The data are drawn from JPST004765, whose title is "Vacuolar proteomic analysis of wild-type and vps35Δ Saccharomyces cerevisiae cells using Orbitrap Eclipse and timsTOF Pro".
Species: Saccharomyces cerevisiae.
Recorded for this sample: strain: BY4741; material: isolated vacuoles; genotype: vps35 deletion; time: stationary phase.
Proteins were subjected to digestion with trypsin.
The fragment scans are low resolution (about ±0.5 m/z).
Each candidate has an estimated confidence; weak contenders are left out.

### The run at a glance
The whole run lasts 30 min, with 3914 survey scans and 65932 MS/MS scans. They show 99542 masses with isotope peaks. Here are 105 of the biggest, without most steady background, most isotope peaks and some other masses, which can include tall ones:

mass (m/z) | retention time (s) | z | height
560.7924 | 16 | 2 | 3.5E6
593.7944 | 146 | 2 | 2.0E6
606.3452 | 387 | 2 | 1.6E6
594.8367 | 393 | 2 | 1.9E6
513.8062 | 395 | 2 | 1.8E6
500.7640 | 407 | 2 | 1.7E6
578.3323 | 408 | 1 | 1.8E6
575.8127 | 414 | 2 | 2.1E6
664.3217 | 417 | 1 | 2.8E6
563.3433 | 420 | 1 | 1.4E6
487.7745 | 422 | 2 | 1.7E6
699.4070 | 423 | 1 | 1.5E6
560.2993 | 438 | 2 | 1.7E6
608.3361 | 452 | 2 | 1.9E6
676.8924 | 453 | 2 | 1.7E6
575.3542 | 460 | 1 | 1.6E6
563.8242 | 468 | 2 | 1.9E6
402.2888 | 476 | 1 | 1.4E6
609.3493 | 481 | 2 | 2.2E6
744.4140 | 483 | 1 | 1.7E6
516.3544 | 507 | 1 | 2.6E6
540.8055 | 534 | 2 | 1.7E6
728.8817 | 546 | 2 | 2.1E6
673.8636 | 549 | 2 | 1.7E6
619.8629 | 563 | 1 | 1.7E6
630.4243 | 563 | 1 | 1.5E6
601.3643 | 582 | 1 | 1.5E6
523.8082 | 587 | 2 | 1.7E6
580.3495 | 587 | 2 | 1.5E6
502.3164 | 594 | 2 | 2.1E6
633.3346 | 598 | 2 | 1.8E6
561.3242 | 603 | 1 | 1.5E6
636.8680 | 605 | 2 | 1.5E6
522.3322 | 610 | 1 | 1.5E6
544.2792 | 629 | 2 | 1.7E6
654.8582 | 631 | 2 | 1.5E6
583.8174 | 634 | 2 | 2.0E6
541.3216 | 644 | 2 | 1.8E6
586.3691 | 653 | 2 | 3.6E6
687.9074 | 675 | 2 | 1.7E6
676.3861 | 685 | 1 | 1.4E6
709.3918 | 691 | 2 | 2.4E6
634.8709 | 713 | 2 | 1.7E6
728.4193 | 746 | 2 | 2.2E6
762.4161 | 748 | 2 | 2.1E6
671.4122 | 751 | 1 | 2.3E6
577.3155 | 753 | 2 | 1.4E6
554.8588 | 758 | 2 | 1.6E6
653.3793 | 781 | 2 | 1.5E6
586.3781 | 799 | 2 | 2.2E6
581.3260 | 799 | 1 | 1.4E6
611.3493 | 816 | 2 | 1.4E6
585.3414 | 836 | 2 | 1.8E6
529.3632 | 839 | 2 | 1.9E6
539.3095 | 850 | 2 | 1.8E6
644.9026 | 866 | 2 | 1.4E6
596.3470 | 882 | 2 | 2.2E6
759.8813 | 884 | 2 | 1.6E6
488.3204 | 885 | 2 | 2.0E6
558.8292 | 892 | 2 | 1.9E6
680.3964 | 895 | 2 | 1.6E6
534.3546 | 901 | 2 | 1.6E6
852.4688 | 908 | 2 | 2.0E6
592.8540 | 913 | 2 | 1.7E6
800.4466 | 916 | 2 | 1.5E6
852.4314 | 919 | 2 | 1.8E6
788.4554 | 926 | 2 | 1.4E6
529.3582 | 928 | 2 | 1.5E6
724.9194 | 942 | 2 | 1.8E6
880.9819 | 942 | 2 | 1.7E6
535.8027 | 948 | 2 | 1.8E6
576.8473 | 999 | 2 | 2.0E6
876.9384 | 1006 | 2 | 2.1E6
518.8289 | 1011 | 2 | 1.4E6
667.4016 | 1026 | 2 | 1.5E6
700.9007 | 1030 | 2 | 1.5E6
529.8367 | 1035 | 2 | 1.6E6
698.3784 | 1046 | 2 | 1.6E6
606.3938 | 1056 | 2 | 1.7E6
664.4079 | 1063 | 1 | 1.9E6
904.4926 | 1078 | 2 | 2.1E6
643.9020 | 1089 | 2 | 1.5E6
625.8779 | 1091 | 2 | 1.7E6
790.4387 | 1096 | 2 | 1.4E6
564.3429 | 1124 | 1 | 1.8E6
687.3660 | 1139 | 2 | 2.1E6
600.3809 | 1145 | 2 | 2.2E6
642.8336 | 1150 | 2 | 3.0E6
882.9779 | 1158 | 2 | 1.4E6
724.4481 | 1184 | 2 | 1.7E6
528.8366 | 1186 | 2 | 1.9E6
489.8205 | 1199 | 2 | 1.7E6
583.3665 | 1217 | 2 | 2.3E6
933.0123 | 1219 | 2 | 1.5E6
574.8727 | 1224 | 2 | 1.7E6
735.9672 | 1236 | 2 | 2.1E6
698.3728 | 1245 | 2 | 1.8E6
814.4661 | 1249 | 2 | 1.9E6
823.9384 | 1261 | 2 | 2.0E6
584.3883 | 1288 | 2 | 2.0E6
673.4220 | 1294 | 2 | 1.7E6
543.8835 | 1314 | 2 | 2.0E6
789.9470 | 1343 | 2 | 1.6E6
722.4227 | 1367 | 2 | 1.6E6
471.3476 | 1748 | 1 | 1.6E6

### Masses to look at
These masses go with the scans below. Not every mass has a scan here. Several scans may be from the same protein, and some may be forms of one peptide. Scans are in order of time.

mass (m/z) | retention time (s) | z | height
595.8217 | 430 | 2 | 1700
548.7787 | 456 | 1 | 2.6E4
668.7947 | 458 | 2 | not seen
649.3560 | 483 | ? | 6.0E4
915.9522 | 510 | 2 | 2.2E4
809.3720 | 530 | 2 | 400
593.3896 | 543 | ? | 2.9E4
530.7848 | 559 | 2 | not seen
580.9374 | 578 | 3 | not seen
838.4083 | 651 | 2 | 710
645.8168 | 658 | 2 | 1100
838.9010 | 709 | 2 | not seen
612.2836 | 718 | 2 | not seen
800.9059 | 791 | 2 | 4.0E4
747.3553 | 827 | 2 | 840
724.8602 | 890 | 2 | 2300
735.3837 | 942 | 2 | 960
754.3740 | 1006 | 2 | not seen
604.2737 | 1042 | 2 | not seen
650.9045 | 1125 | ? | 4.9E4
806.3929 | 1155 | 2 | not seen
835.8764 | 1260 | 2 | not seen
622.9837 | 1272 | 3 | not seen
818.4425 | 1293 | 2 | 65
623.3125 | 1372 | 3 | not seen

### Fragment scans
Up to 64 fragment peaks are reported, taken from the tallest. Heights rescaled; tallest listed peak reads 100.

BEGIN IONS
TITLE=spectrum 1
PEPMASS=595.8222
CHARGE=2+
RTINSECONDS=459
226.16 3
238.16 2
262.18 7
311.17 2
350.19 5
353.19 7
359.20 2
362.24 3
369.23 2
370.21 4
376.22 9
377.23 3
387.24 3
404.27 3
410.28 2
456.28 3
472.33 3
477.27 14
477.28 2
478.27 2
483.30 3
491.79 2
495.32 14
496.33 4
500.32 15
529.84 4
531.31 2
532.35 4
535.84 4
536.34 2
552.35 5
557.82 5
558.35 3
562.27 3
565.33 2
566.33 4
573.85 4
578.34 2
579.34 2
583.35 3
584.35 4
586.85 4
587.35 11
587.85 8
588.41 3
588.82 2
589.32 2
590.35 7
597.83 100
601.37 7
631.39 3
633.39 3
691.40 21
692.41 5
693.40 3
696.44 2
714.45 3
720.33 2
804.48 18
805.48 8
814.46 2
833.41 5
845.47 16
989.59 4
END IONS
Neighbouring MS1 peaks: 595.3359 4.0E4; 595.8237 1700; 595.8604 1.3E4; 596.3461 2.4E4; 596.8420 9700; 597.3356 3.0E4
Annotation: 262.18 y2 +DK | 376.22 y3 +N | 477.27 y4 +T | 590.35 y5 +I | 691.40 y6 +T | 804.48 y7 +I | 989.59 y8 +K[+57.0215] | 495.32 y8++ | 552.35 y9++ +N | 387.24 b3 +SNK[+57.0215] | 500.32 b4 +I | 601.37 b5 +T | 714.45 b6 +I | 369.23 b3-H2O | 370.21 b3-NH3 | 483.30 b4-NH3 | 583.35 b5-H2O | 584.35 b5-NH3 | 696.44 b6-H2O | 472.33 a4 | 377.23 y3 iso1 | 692.41 y6 iso1 | 805.48 y7 iso1
Assignment: SNK[+57.0215]ITITNDK, 90%
Source protein: Heat shock protein SSA1 (SSA1, P10591) (or a close relative)

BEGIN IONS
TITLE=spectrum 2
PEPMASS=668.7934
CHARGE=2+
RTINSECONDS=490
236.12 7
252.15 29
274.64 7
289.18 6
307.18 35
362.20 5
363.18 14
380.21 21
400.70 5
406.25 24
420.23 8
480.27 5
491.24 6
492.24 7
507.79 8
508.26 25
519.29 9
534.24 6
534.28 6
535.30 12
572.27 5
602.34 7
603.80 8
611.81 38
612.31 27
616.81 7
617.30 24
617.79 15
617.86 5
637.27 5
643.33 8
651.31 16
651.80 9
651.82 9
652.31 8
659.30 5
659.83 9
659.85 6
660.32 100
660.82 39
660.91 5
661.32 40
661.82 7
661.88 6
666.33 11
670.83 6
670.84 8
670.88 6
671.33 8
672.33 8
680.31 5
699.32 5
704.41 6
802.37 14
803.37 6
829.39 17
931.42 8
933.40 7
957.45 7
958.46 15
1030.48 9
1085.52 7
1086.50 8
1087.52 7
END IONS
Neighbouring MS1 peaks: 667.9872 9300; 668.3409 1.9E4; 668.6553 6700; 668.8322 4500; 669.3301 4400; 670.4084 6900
Annotation: 307.18 y2 +C[+57.0215]K | 406.25 y3 +V | 535.30 y4 +E | 666.33 y5 +M | 829.39 y6 +Y | 957.45 y7 +Q | 1085.52 y8 +Q | 611.81 y9++ +H | 252.15 b2 +NH | 380.21 b3 +Q | 508.26 b4 +Q | 671.33 b5 +Y | 802.37 b6 +M | 931.42 b7 +E | 1030.48 b8 +V | 289.18 y2-H2O | 362.20 b3-H2O | 363.18 b3-NH3 | 491.24 b4-NH3 | 480.27 a4 | 643.33 a5 | 659.83 p-H2O++ | 803.37 b6 iso1
Assignment: NHQQYMEVC[+57.0215]K, 99%
Source protein: Chromatin structure-remodeling complex protein RSC30 (RSC30, P38781)

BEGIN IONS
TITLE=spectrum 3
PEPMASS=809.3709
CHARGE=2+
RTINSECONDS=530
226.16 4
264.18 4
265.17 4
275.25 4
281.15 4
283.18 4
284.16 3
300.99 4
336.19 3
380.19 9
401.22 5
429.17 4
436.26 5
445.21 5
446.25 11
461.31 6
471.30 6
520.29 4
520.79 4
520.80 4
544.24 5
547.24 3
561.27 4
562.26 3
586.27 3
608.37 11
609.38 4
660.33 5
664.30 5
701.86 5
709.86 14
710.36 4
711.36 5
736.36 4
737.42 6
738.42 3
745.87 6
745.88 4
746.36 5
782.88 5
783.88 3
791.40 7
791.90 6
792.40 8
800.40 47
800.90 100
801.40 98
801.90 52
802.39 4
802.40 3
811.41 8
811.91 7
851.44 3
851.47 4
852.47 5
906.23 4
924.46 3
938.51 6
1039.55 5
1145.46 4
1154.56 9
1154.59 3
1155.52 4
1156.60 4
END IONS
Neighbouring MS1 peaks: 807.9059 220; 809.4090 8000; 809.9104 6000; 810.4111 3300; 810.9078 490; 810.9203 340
Annotation: 275.25 y2 +KK | 461.31 y4 +AD | 608.37 y5 +F | 737.42 y6 +E | 851.47 y7 +N | 938.51 y8 +S | 1039.55 y9 +T | 520.29 y9++ | 1154.56 y10 +D | 709.86 y12++ +TY | 283.18 b3-H2O | 446.25 b4-H2O | 561.27 b5-H2O | 436.26 a4 | 800.40 p-H2O++ | 609.38 y5 iso1 | 738.42 y6 iso1
Assignment: QATYDTSNEFADKK, 99%
Source protein: Sorting nexin MVP1 (MVP1, P40959)

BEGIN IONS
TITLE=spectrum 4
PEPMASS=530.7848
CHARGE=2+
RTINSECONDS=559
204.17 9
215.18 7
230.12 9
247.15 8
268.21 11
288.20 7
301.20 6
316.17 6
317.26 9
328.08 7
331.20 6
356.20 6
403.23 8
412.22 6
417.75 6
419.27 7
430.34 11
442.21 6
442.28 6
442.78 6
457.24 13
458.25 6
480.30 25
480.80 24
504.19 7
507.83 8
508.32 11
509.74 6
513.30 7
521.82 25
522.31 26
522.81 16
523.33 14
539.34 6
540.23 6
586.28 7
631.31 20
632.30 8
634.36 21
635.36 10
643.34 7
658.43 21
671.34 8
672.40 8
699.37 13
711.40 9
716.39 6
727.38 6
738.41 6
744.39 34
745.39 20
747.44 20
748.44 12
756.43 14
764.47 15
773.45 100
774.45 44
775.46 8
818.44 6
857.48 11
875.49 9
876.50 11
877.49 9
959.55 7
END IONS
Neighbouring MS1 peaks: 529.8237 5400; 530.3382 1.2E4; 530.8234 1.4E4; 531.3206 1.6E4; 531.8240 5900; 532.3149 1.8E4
Annotation: 204.17 y2 +GK | 317.26 y3 +L | 430.34 y4 +L | 658.43 y6 +NN | 773.45 y7 +D | 959.55 y8 +K[+58.0055] | 480.30 y8++ | 288.20 b2 +TK[+58.0055] | 403.23 b3 +D | 631.31 b5 +NN | 744.39 b6 +L | 857.48 b7 +L | 756.43 y7-NH3 | 727.38 b6-NH3 | 716.39 a6 | 521.82 p-H2O++ | 632.30 b5 iso1 | 745.39 b6 iso1 | 774.45 y7 iso1
Assignment: TK[+58.0055]DNNLLGK, 75%
Source protein: Heat shock protein SSA1 (SSA1, P10591) (or a close relative), if the peptide is right

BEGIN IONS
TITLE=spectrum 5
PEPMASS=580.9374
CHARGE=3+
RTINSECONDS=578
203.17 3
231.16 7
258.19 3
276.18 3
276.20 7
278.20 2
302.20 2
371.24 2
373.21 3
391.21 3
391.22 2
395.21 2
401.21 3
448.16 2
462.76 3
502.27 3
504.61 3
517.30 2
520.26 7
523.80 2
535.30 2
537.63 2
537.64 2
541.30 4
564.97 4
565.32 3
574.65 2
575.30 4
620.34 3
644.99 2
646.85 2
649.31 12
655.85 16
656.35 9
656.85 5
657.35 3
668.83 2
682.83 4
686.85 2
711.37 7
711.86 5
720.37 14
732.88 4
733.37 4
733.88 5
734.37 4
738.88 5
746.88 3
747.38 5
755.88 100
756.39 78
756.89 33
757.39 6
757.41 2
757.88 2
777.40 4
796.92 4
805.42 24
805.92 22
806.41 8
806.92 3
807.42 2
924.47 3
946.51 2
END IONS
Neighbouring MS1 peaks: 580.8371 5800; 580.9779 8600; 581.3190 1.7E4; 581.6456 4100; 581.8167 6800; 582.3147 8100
Annotation: 276.20 y2 +EK | 391.21 y3 +D | 520.26 y4 +E | 649.31 y5 +E | 777.40 y6 +K | 924.47 y7 +F | 462.76 y7++ | 620.34 y9++ +EK[+58.0055] | 655.85 y10++ +A | 720.37 y11++ +E | 755.88 y12++ +A | 805.42 y13++ +V | 231.16 b2 +MV | 302.20 b3 +A | 258.19 y2-H2O | 373.21 y3-H2O | 203.17 a2
Assignment: MVAEAEK[+58.0055]FKEEDEK, 75%
Source protein: Heat shock protein SSA1 (SSA1, P10591) (or a close relative), if the peptide is right

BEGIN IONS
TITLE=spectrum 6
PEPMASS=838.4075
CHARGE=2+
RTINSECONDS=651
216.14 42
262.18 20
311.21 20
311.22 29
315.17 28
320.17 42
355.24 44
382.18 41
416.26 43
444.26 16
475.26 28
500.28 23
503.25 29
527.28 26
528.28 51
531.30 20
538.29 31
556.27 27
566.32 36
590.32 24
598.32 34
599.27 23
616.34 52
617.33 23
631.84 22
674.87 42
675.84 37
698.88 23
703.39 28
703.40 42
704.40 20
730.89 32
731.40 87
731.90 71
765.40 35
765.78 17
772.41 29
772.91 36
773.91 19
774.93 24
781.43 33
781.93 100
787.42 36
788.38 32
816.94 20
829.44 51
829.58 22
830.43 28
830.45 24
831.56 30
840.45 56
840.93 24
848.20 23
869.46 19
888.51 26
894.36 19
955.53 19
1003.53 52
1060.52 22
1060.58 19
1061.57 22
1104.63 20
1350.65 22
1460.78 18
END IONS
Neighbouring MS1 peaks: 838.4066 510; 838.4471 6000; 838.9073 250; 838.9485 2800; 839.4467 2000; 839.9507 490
Annotation: 262.18 y2 +DK | 590.32 y5 +EQA | 703.40 y6 +L | 888.51 y7 +K[+57.0215] | 1003.53 y8 +D | 1060.52 y9 +G | 566.32 y10++ +A | 1460.78 y13 +ISE | 730.89 y13++ | 781.43 y14++ +T | 216.14 b2 +NT | 416.26 b4 +IS | 616.34 b6 +EA | 765.40 b14++ | 315.17 y3-H2O | 444.26 y4-NH3 | 772.41 y14-H2O++ | 311.22 b3-H2O | 527.28 b5-H2O | 528.28 b5-NH3 | 598.32 b6-H2O | 955.53 b9-H2O | 829.44 p-H2O++ | 617.33 b6 iso1 | 704.40 y6 iso1
Assignment: NTISEAGDK[+57.0215]LEQADK, 70%
Source protein: Heat shock protein SSA1 (SSA1, P10591) (or a close relative), if the peptide is right

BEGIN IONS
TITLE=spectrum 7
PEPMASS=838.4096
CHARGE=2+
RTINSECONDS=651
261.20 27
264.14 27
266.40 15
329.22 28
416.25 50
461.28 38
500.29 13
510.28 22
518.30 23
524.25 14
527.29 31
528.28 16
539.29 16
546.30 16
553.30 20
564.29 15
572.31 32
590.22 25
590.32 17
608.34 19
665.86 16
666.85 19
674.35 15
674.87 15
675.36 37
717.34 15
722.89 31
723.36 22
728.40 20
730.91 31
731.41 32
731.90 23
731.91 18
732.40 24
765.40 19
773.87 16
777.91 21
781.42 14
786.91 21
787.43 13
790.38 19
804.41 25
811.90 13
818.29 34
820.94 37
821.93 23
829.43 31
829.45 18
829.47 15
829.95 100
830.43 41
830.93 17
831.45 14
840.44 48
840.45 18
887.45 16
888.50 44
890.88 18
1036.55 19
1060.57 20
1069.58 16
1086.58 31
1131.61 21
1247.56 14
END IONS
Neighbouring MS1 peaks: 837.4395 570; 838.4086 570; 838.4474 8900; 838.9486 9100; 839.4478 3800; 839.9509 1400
Annotation: 461.28 y4 | 590.22 y5 +E | 888.50 y7 +K[+57.0215]L | 1060.57 y9 +GD | 1131.61 y10 +A | 674.35 y12++ +SE | 730.91 y13++ +I | 781.42 y14++ +T | 329.22 b3 +NTI | 416.25 b4 +S | 1086.58 b10 | 572.31 y5-H2O | 527.29 b5-H2O | 1069.58 b10-NH3 | 829.43 p-H2O++
Assignment: NTISEAGDK[+57.0215]LEQADK, 70%
Source protein: Heat shock protein SSA1 (SSA1, P10591) (or a close relative), if the peptide is right

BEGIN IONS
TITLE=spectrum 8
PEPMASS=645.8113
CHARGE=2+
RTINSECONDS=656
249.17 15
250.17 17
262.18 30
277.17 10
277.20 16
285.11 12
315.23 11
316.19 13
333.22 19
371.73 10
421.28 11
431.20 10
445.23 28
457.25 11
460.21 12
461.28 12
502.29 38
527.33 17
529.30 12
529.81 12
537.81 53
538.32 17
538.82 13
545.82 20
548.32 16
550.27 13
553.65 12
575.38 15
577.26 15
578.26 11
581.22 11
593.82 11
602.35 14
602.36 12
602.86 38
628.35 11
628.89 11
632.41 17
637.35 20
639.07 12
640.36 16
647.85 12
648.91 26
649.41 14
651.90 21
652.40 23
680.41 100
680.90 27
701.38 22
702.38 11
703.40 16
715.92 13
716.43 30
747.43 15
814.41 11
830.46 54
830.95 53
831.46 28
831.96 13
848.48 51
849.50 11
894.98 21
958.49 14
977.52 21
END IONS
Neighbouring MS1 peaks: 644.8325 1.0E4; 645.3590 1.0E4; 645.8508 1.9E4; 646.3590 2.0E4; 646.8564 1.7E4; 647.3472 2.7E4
Annotation: 262.18 y2 +DK | 333.22 y3 +A | 461.28 y4 +Q | 703.40 y6 +LE | 831.46 y7 +K | 502.29 y9++ +GD | 537.81 y10++ +A | 602.35 y11++ +E | 460.21 b5 | 701.38 b7 +KL | 830.46 b8 +E | 958.49 b9 +Q | 315.23 y3-H2O | 316.19 y3-NH3 | 702.38 b7 iso1
Assignment: SEAGDKLEQADK, 99%
Source protein: Heat shock protein SSA1 (SSA1, P10591) (or a close relative)

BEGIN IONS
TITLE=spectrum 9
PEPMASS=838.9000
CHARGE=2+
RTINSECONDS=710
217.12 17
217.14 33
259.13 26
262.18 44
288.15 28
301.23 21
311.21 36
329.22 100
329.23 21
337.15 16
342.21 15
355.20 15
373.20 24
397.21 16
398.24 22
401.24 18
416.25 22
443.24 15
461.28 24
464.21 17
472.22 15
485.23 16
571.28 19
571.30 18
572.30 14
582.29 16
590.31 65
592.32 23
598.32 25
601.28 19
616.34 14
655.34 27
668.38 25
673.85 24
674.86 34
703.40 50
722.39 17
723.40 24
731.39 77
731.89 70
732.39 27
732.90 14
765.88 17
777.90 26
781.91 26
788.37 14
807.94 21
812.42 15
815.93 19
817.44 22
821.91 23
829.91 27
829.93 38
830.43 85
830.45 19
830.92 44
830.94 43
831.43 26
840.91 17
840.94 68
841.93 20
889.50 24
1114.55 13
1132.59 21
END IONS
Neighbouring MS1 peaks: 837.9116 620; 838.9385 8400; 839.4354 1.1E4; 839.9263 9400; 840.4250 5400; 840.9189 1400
Relative to scan 8, this peptide measures about 386.18 Da heavier. Recurring here: that scan's y2, y4 and y6. Moved by the same mass, divided by the ion's charge: that scan's y10++ to 731.39 (y13++ here).
Annotation: 262.18 y2 +DK | 461.28 y4 +QA | 590.31 y5 +E | 703.40 y6 +L | 889.50 y7 +K[+58.0055] | 1132.59 y10 +AGD | 674.86 y12++ +SE | 731.39 y13++ +I | 781.91 y14++ +T | 329.22 b3 +NTI | 416.25 b4 +S | 616.34 b6 +EA | 788.37 b8 +GD | 443.24 y4-H2O | 1114.55 y10-H2O | 311.21 b3-H2O | 398.24 b4-H2O | 598.32 b6-H2O | 655.34 b7-H2O | 301.23 a3 | 829.93 p-H2O++
Assignment: NTISEAGDK[+58.0055]LEQADK, 75%
Source protein: Heat shock protein SSA1 (SSA1, P10591) (or a close relative), if the peptide is right

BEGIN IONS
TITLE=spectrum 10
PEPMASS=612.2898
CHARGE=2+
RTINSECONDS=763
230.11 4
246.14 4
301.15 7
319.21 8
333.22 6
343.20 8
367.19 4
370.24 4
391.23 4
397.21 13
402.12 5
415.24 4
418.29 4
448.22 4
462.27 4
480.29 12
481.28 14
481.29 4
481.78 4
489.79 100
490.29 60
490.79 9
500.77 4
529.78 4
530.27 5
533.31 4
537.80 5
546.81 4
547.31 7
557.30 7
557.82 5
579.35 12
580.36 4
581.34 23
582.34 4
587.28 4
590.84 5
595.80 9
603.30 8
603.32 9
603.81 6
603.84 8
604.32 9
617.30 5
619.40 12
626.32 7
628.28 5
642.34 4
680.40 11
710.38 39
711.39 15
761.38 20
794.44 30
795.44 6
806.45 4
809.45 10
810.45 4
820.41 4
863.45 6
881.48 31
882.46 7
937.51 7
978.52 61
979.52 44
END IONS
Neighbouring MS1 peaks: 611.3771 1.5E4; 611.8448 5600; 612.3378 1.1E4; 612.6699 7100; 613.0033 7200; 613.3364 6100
Annotation: 333.22 y3 +DAK | 480.29 y4 +F | 579.35 y5 +V | 680.40 y6 +T | 794.44 y7 +N | 881.48 y8 +S | 978.52 y9 +P | 489.79 y9++ | 546.81 y10++ +N | 246.14 b2 +MN | 343.20 b3 +P | 462.27 y4-H2O | 628.28 b6-NH3 | 402.12 a4 | 617.30 a6 | 603.32 p-H2O++ | 580.36 y5 iso1 | 795.44 y7 iso1 | 882.46 y8 iso1 | 979.52 y9 iso1
Assignment: MNPSNTVFDAK, 99%
Source protein: Heat shock protein SSA1 (SSA1, P10591)

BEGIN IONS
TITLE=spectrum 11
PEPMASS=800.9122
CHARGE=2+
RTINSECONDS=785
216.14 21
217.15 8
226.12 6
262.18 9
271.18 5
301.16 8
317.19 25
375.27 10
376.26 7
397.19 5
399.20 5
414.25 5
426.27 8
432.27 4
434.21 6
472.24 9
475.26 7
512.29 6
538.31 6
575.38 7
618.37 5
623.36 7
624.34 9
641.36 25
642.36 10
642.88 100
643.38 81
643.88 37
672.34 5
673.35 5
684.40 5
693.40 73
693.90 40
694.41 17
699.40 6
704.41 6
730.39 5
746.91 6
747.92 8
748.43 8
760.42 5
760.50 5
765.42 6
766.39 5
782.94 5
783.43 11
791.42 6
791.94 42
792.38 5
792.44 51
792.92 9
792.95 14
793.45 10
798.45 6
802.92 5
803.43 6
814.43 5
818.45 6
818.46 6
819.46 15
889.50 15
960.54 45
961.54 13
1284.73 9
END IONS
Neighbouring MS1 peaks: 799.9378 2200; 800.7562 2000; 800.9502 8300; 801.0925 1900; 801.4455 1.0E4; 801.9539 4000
Annotation: 262.18 y2 +DK | 375.27 y3 +I | 575.38 y5 +TV | 704.41 y6 +E | 818.46 y7 +N | 889.50 y8 +A | 960.54 y9 +A | 1284.73 y12 +PNI | 642.88 y12++ | 693.40 y13++ +T | 216.14 b2 +SQ | 317.19 b3 +T | 414.25 b4 +P | 641.36 b6 +NI | 783.43 b8 +AA | 397.19 b4-NH3 | 623.36 b6-H2O | 624.34 b6-NH3 | 765.42 b8-H2O | 791.94 p-H2O++ | 642.36 b6 iso1 | 961.54 y9 iso1
Assignment: SQTPNIAANETVIDK, 99%
Source protein: Sorting nexin MVP1 (MVP1, P40959)

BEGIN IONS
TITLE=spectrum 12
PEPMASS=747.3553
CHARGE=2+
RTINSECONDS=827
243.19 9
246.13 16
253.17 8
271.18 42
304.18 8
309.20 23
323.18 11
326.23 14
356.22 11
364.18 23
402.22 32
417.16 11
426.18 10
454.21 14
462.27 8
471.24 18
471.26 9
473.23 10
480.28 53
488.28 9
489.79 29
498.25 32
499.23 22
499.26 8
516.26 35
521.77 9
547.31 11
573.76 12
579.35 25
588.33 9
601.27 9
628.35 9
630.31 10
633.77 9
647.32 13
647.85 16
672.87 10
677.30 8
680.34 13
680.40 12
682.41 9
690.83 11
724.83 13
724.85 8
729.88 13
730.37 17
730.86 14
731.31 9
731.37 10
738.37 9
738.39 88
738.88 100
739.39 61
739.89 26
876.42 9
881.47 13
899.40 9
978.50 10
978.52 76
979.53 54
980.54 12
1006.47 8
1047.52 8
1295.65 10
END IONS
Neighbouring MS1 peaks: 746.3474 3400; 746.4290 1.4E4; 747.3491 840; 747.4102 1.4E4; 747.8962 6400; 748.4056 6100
Relative to scan 10, the neutral mass is about 270.13 Da heavier. The peaks in common include that scan's y4, y5, y6, y8, y9 and y9++. Moved by the same mass: that scan's b2 to 516.26 (b5 here).
Annotation: 480.28 y4 | 579.35 y5 +V | 680.34 y6 +T | 881.47 y8 +SN | 978.52 y9 +P | 489.79 y9++ | 647.85 y12++ +AMN | 271.18 b3 +QAA | 402.22 b4 +M | 516.26 b5 +N | 462.27 y4-H2O | 253.17 b3-H2O | 498.25 b5-H2O | 682.41 b7-H2O | 243.19 a3 | 488.28 a5 | 738.39 p-H2O++ | 979.53 y9 iso1
Assignment: QAAMNPSNTVFDAK, 99%
Source protein: Heat shock protein SSA1 (SSA1, P10591)

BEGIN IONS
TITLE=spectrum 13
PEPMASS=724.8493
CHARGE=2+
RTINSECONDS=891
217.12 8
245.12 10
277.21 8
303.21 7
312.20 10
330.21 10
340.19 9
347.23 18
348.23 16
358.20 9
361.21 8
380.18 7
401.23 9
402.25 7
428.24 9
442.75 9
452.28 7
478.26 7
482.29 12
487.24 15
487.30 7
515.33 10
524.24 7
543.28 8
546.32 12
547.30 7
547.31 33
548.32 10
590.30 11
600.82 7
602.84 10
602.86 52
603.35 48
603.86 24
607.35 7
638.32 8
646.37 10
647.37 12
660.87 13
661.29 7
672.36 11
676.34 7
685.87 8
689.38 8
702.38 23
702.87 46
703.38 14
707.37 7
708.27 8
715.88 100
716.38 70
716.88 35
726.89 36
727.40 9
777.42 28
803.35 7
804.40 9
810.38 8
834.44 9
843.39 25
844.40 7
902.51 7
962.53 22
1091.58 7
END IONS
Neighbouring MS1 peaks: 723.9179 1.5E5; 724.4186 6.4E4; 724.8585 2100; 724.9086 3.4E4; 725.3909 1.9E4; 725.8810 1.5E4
Annotation: 347.23 y3 +AEK | 547.31 y5 +AE | 646.37 y6 +V | 777.42 y7 +M | 962.53 y8 +K[+57.0215] | 1091.58 y9 +E | 546.32 y9++ | 602.86 y10++ +I | 245.12 b2 +ED | 358.20 b3 +I | 487.24 b4 +E | 672.36 b5 +K[+57.0215] | 803.35 b6 +M | 902.51 b7 +V | 380.18 y7-H2O++ | 340.19 b3-H2O | 217.12 a2 | 330.21 a3 or y3-NH3 | 715.88 p-H2O++ | 548.32 y5 iso1
Assignment: EDIEK[+57.0215]MVAEAEK, 75%
Source protein: Heat shock protein SSA1 (SSA1, P10591) (or a close relative), if the peptide is right

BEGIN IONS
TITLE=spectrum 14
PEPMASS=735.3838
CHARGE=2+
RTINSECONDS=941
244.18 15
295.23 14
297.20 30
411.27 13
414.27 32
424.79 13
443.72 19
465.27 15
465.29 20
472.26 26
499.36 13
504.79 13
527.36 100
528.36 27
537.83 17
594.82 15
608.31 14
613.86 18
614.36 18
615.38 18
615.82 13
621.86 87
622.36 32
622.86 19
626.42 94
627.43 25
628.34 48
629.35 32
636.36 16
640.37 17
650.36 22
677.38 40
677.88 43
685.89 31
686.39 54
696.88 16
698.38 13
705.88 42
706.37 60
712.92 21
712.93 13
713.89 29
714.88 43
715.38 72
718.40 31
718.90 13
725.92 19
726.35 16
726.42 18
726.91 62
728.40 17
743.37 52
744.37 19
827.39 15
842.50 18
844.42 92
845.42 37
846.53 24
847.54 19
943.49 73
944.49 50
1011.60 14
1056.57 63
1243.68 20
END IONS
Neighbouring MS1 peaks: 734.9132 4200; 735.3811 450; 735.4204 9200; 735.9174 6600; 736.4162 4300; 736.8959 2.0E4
Annotation: 465.29 y4 | 628.34 y5 +Y | 743.37 y6 +D | 844.42 y7 +T | 943.49 y8 +V | 472.26 y8++ | 1056.57 y9 +L | 621.86 y10++ +K[+58.0055] | 685.89 y11++ +Q | 414.27 b3 +VQK[+58.0055] | 527.36 b4 +L | 626.42 b5 +V | 842.50 b7 +TD | 827.39 y7-NH3 | 608.31 b5-H2O | 499.36 a4 | 726.42 p-H2O++ | 528.36 b4 iso1 | 627.43 b5 iso1 | 744.37 y6 iso1 | 845.42 y7 iso1 | 944.49 y8 iso1
Assignment: VQK[+58.0055]LVTDYFNGK, 75%
Source protein: Heat shock protein SSA1 (SSA1, P10591) (or a close relative), if the peptide is right

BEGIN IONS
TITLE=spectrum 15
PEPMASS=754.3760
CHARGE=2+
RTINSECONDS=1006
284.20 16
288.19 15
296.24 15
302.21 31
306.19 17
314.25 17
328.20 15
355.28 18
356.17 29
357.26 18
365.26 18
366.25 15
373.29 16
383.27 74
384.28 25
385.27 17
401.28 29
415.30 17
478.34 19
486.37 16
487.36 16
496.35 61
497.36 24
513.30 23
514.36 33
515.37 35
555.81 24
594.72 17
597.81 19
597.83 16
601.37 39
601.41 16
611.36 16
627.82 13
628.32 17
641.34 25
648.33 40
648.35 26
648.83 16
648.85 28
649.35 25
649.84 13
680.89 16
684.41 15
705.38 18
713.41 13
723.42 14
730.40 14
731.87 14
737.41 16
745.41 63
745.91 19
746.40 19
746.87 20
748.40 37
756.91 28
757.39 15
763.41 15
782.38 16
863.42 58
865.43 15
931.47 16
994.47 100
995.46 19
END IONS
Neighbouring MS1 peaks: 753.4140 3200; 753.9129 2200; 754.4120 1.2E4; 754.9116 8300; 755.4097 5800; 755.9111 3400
Annotation: 601.37 y5 | 748.40 y6 +M[+15.9949] | 863.42 y7 +D | 994.47 y8 +M | 597.81 y10++ +SI | 648.33 y11++ +T | 314.25 b3 +LVT | 401.28 b4 +S | 514.36 b5 +I | 730.40 y6-H2O | 296.24 b3-H2O | 383.27 b4-H2O | 496.35 b5-H2O | 373.29 a4 | 486.37 a5 | 745.41 p-H2O++ | 384.28 b4-H2O iso1 | 497.36 b5-H2O iso1 | 995.46 y8 iso1
Assignment: LVTSIMDM[+15.9949]PISRE, 99%
Source protein: Sorting nexin MVP1 (MVP1, P40959)

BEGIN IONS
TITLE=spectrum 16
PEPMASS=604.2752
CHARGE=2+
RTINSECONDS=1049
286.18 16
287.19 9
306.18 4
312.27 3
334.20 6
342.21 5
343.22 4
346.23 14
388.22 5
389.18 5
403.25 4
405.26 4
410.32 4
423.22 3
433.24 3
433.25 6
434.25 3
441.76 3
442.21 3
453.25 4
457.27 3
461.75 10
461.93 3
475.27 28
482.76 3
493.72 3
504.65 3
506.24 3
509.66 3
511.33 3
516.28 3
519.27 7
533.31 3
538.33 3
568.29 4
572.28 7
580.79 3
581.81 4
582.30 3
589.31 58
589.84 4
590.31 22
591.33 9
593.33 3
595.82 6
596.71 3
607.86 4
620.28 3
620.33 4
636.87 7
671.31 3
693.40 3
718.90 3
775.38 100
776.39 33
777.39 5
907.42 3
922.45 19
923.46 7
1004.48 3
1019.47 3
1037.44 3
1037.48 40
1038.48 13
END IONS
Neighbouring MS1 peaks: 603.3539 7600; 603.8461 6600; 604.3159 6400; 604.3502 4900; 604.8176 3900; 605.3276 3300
Annotation: 346.23 y3 +NGR | 475.27 y4 +E | 589.31 y5 +N | 775.38 y6 +W | 922.45 y7 +F | 461.75 y7++ | 1037.48 y8 +D | 286.18 b3 +GID | 433.25 b4 +F | 457.27 y4-H2O | 572.28 y5-NH3 | 1019.47 y8-H2O | 405.26 a4 | 776.39 y6 iso1 | 923.46 y7 iso1 | 1038.48 y8 iso1
Assignment: GIDFWNENGR, 99%
Source protein: Dolichyl-phosphate-mannose--protein mannosyltransferase 5 (PMT5, P52867)

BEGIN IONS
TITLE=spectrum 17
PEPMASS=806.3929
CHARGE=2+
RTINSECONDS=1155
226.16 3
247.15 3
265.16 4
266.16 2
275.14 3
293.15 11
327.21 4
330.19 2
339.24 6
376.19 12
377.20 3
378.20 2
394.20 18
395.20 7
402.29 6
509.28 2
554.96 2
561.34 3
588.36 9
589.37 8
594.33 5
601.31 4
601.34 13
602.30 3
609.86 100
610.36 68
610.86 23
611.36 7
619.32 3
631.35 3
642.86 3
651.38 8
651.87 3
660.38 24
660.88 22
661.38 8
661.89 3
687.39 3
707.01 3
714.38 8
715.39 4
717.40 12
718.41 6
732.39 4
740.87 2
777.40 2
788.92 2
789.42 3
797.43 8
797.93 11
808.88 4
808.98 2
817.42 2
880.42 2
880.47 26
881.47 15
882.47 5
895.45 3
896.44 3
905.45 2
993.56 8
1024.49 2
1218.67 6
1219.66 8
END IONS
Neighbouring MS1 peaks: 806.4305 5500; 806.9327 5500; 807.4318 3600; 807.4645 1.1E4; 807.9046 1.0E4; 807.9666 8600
Annotation: 402.29 y3 +NIR | 588.36 y4 +W | 717.40 y5 +E | 880.47 y6 +Y | 993.56 y7 +I | 561.34 y8++ +Q | 1218.67 y9 +P | 609.86 y9++ | 660.38 y10++ +T | 293.15 b2 +EY | 394.20 b3 +T | 619.32 b5 +PQ | 732.39 b6 +I | 895.45 b7 +Y | 1024.49 b8 +E | 651.38 y10-H2O++ | 275.14 b2-H2O | 376.19 b3-H2O | 601.34 b5-H2O | 714.38 b6-H2O | 265.16 a2 | 797.43 p-H2O++ | 718.41 y5 iso1 | 881.47 y6 iso1
Assignment: EYTPQIYEWNIR, 99%
Source protein: DSC E3 ubiquitin ligase complex subunit 2 (DSC2, Q08232)

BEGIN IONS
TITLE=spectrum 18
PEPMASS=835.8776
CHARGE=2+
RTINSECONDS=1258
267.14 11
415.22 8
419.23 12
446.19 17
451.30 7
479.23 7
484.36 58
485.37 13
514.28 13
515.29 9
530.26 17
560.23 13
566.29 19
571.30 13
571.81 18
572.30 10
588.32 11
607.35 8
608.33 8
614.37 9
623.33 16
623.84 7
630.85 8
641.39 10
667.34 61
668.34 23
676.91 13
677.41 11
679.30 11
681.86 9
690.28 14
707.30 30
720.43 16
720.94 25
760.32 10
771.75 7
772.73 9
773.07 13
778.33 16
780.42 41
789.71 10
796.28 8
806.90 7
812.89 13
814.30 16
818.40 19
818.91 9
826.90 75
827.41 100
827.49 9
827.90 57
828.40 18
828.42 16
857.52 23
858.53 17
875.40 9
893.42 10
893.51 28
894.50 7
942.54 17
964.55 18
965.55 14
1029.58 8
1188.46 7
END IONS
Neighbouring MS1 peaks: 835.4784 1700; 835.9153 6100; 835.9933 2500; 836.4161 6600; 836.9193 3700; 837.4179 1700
Annotation: 419.23 y3 +DER | 566.29 y4 +F | 667.34 y5 +T | 780.42 y6 +I | 893.51 y7 +L | 964.55 y8 +A | 446.19 b4 | 560.23 b5 +N | 707.30 b6 +F | 778.33 b7 +A | 690.28 b6-NH3 | 760.32 b7-H2O | 679.30 a6 | 826.90 p-H2O++ | 668.34 y5 iso1 | 894.50 y7 iso1
Assignment: NDDTNFALITFDER, 90%
Source protein: Pleckstrin homology domain protein OPY1 (OPY1, P38271)

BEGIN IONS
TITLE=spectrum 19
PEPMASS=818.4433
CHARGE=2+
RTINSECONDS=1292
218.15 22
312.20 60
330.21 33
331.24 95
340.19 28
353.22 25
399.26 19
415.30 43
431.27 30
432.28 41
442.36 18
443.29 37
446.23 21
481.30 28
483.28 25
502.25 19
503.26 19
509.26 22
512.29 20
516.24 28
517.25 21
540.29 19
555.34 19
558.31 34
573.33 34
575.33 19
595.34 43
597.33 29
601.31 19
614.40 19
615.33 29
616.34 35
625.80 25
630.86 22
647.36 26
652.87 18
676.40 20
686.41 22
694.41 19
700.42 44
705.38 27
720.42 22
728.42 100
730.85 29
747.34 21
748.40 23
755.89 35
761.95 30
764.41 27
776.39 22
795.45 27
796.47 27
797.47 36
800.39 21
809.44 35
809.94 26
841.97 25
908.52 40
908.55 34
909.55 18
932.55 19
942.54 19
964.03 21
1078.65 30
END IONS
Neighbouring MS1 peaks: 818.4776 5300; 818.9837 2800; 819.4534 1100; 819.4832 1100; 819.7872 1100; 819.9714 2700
Annotation: 331.24 y3 +PSK | 432.28 y4 +T | 595.34 y5 +Y | 694.41 y6 +V | 795.45 y7 +T | 908.52 y8 +L | 1078.65 y10 +GI | 761.95 y14++ | 330.21 b3 +ISE | 443.29 b4 +L | 558.31 b5 +D | 615.33 b6 +G | 728.42 b7 +I | 942.54 b9 +LT | 676.40 y6-H2O | 312.20 b3-H2O | 540.29 b5-H2O | 597.33 b6-H2O | 415.30 a4 or y4-NH3 | 809.44 p-H2O++
Assignment: ISELDGILTVYTPSK, 99%
Source protein: Pleckstrin homology domain protein OPY1 (OPY1, P38271)

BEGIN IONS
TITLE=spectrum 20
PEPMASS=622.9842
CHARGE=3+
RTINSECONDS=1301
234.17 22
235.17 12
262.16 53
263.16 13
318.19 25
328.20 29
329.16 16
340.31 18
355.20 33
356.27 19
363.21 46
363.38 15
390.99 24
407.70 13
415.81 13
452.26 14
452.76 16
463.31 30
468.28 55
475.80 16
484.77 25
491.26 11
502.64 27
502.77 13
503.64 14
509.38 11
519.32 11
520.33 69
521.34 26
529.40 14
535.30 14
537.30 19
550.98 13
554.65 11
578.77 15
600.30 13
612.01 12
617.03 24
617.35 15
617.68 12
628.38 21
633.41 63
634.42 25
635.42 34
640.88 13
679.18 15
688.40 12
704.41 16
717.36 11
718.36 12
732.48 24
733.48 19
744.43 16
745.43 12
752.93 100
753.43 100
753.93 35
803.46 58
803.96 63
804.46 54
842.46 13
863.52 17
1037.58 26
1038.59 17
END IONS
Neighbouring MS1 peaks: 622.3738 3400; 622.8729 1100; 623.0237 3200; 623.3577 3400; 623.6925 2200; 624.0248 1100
Annotation: 463.31 y3 +K[+57.0215]MK | 520.33 y4 +G | 633.41 y5 +L | 732.48 y6 +V | 863.52 y7 +M | 475.80 y8++ +S | 1037.58 y9 +S | 519.32 y9++ | 704.41 y12++ +EQI | 752.93 y13++ +P | 803.46 y14++ +T | 262.16 b2 +NF | 363.21 b3 +T | 717.36 b6 +PEQ | 502.77 b9++ +ISS | 234.17 a2 | 617.03 p-H2O+++ | 521.34 y4 iso1 | 634.42 y5 iso1 | 1038.59 y9 iso1
Assignment: NFTPEQISSMVLGK[+57.0215]MK, 55%; else NFTPEQISSMVLGKMK[+57.0215], 10%; else NFTPEQISSMVLGKM[+57.0215]K, 10%
Source protein: Heat shock protein SSA1 (SSA1, P10591) (or a close relative), if the peptide is right

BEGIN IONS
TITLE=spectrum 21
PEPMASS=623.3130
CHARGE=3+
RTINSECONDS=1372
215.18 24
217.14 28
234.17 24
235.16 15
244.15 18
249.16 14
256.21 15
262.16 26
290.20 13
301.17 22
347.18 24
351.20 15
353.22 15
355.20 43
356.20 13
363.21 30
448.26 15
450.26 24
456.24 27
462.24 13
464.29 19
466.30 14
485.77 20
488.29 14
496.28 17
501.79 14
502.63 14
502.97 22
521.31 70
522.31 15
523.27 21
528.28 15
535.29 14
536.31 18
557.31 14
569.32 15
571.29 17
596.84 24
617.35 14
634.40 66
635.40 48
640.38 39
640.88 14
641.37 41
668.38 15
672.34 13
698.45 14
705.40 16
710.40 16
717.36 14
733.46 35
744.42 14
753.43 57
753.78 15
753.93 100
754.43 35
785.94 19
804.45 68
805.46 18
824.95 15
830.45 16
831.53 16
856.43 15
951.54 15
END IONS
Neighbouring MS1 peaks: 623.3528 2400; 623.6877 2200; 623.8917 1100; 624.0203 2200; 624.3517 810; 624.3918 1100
Annotation: 464.29 y3 +K[+58.0055]MK | 521.31 y4 +G | 634.40 y5 +L | 733.46 y6 +V | 951.54 y8 +SM | 640.38 y11++ +QIS | 753.43 y13++ +PE | 262.16 b2 +NF | 363.21 b3 +T | 717.36 b6 +PEQ | 830.45 b7 +I | 244.15 b2-H2O | 571.29 b5-H2O | 234.17 a2 | 502.97 b9++ or y13+++ | 522.31 y4 iso1
Assignment: NFTPEQISSMVLGK[+58.0055]MK, 65%; else NFTPEQISSMVLGKMK[+58.0055], 5%
Source protein: Heat shock protein SSA1 (SSA1, P10591) (or a close relative), if the peptide is right

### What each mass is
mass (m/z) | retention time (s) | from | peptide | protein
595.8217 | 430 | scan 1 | SNK[+57.0215]ITITNDK | SSA1 (or a close relative)
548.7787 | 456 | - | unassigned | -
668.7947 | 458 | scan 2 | NHQQYMEVC[+57.0215]K | RSC30
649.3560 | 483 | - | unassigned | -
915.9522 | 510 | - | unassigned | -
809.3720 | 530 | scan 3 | QATYDTSNEFADKK | MVP1
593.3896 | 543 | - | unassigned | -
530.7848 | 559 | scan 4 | TK[+58.0055]DNNLLGK (uncertain) | SSA1 (or a close relative), if the peptide is right
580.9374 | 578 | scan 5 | MVAEAEK[+58.0055]FKEEDEK (uncertain) | SSA1 (or a close relative), if the peptide is right
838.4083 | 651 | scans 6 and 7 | NTISEAGDK[+57.0215]LEQADK (uncertain) | SSA1 (or a close relative), if the peptide is right
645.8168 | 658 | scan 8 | SEAGDKLEQADK | SSA1 (or a close relative)
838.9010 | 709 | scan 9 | NTISEAGDK[+58.0055]LEQADK (uncertain) | SSA1 (or a close relative), if the peptide is right
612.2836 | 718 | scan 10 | MNPSNTVFDAK | SSA1
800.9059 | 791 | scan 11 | SQTPNIAANETVIDK | MVP1
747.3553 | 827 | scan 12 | QAAMNPSNTVFDAK | SSA1
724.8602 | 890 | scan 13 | EDIEK[+57.0215]MVAEAEK (uncertain) | SSA1 (or a close relative), if the peptide is right
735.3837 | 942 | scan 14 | VQK[+58.0055]LVTDYFNGK (uncertain) | SSA1 (or a close relative), if the peptide is right
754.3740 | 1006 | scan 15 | LVTSIMDM[+15.9949]PISRE | MVP1
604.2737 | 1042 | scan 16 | GIDFWNENGR | PMT5
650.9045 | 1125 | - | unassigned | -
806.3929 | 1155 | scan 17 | EYTPQIYEWNIR | DSC2
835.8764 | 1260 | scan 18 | NDDTNFALITFDER | OPY1
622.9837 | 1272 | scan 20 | NFTPEQISSMVLGK[+57.0215]MK (uncertain) | SSA1 (or a close relative), if the peptide is right
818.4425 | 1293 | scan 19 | ISELDGILTVYTPSK | OPY1
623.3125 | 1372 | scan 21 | NFTPEQISSMVLGK[+58.0055]MK (uncertain) | SSA1 (or a close relative), if the peptide is right

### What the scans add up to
- Scans 1, 8, 10 and 12: 4 peptides of Heat shock protein SSA1 (SSA1, P10591). These scans cover residues 56-69, 495-504 and 551-562 of its 642 residues. 2 of the peptides could also come from a close relative. Scans 4, 5, 6, 7, 9, 13, 14, 20 and 21 may belong here too.
- Scans 3, 11 and 15: 3 peptides of Sorting nexin MVP1 (MVP1, P40959). These scans cover residues 84-98, 252-265 and 499-511 of its 511 residues.
- Scans 18 and 19: 2 peptides of Pleckstrin homology domain protein OPY1 (OPY1, P38271). These scans cover residues 105-119 and 282-295 of its 328 residues.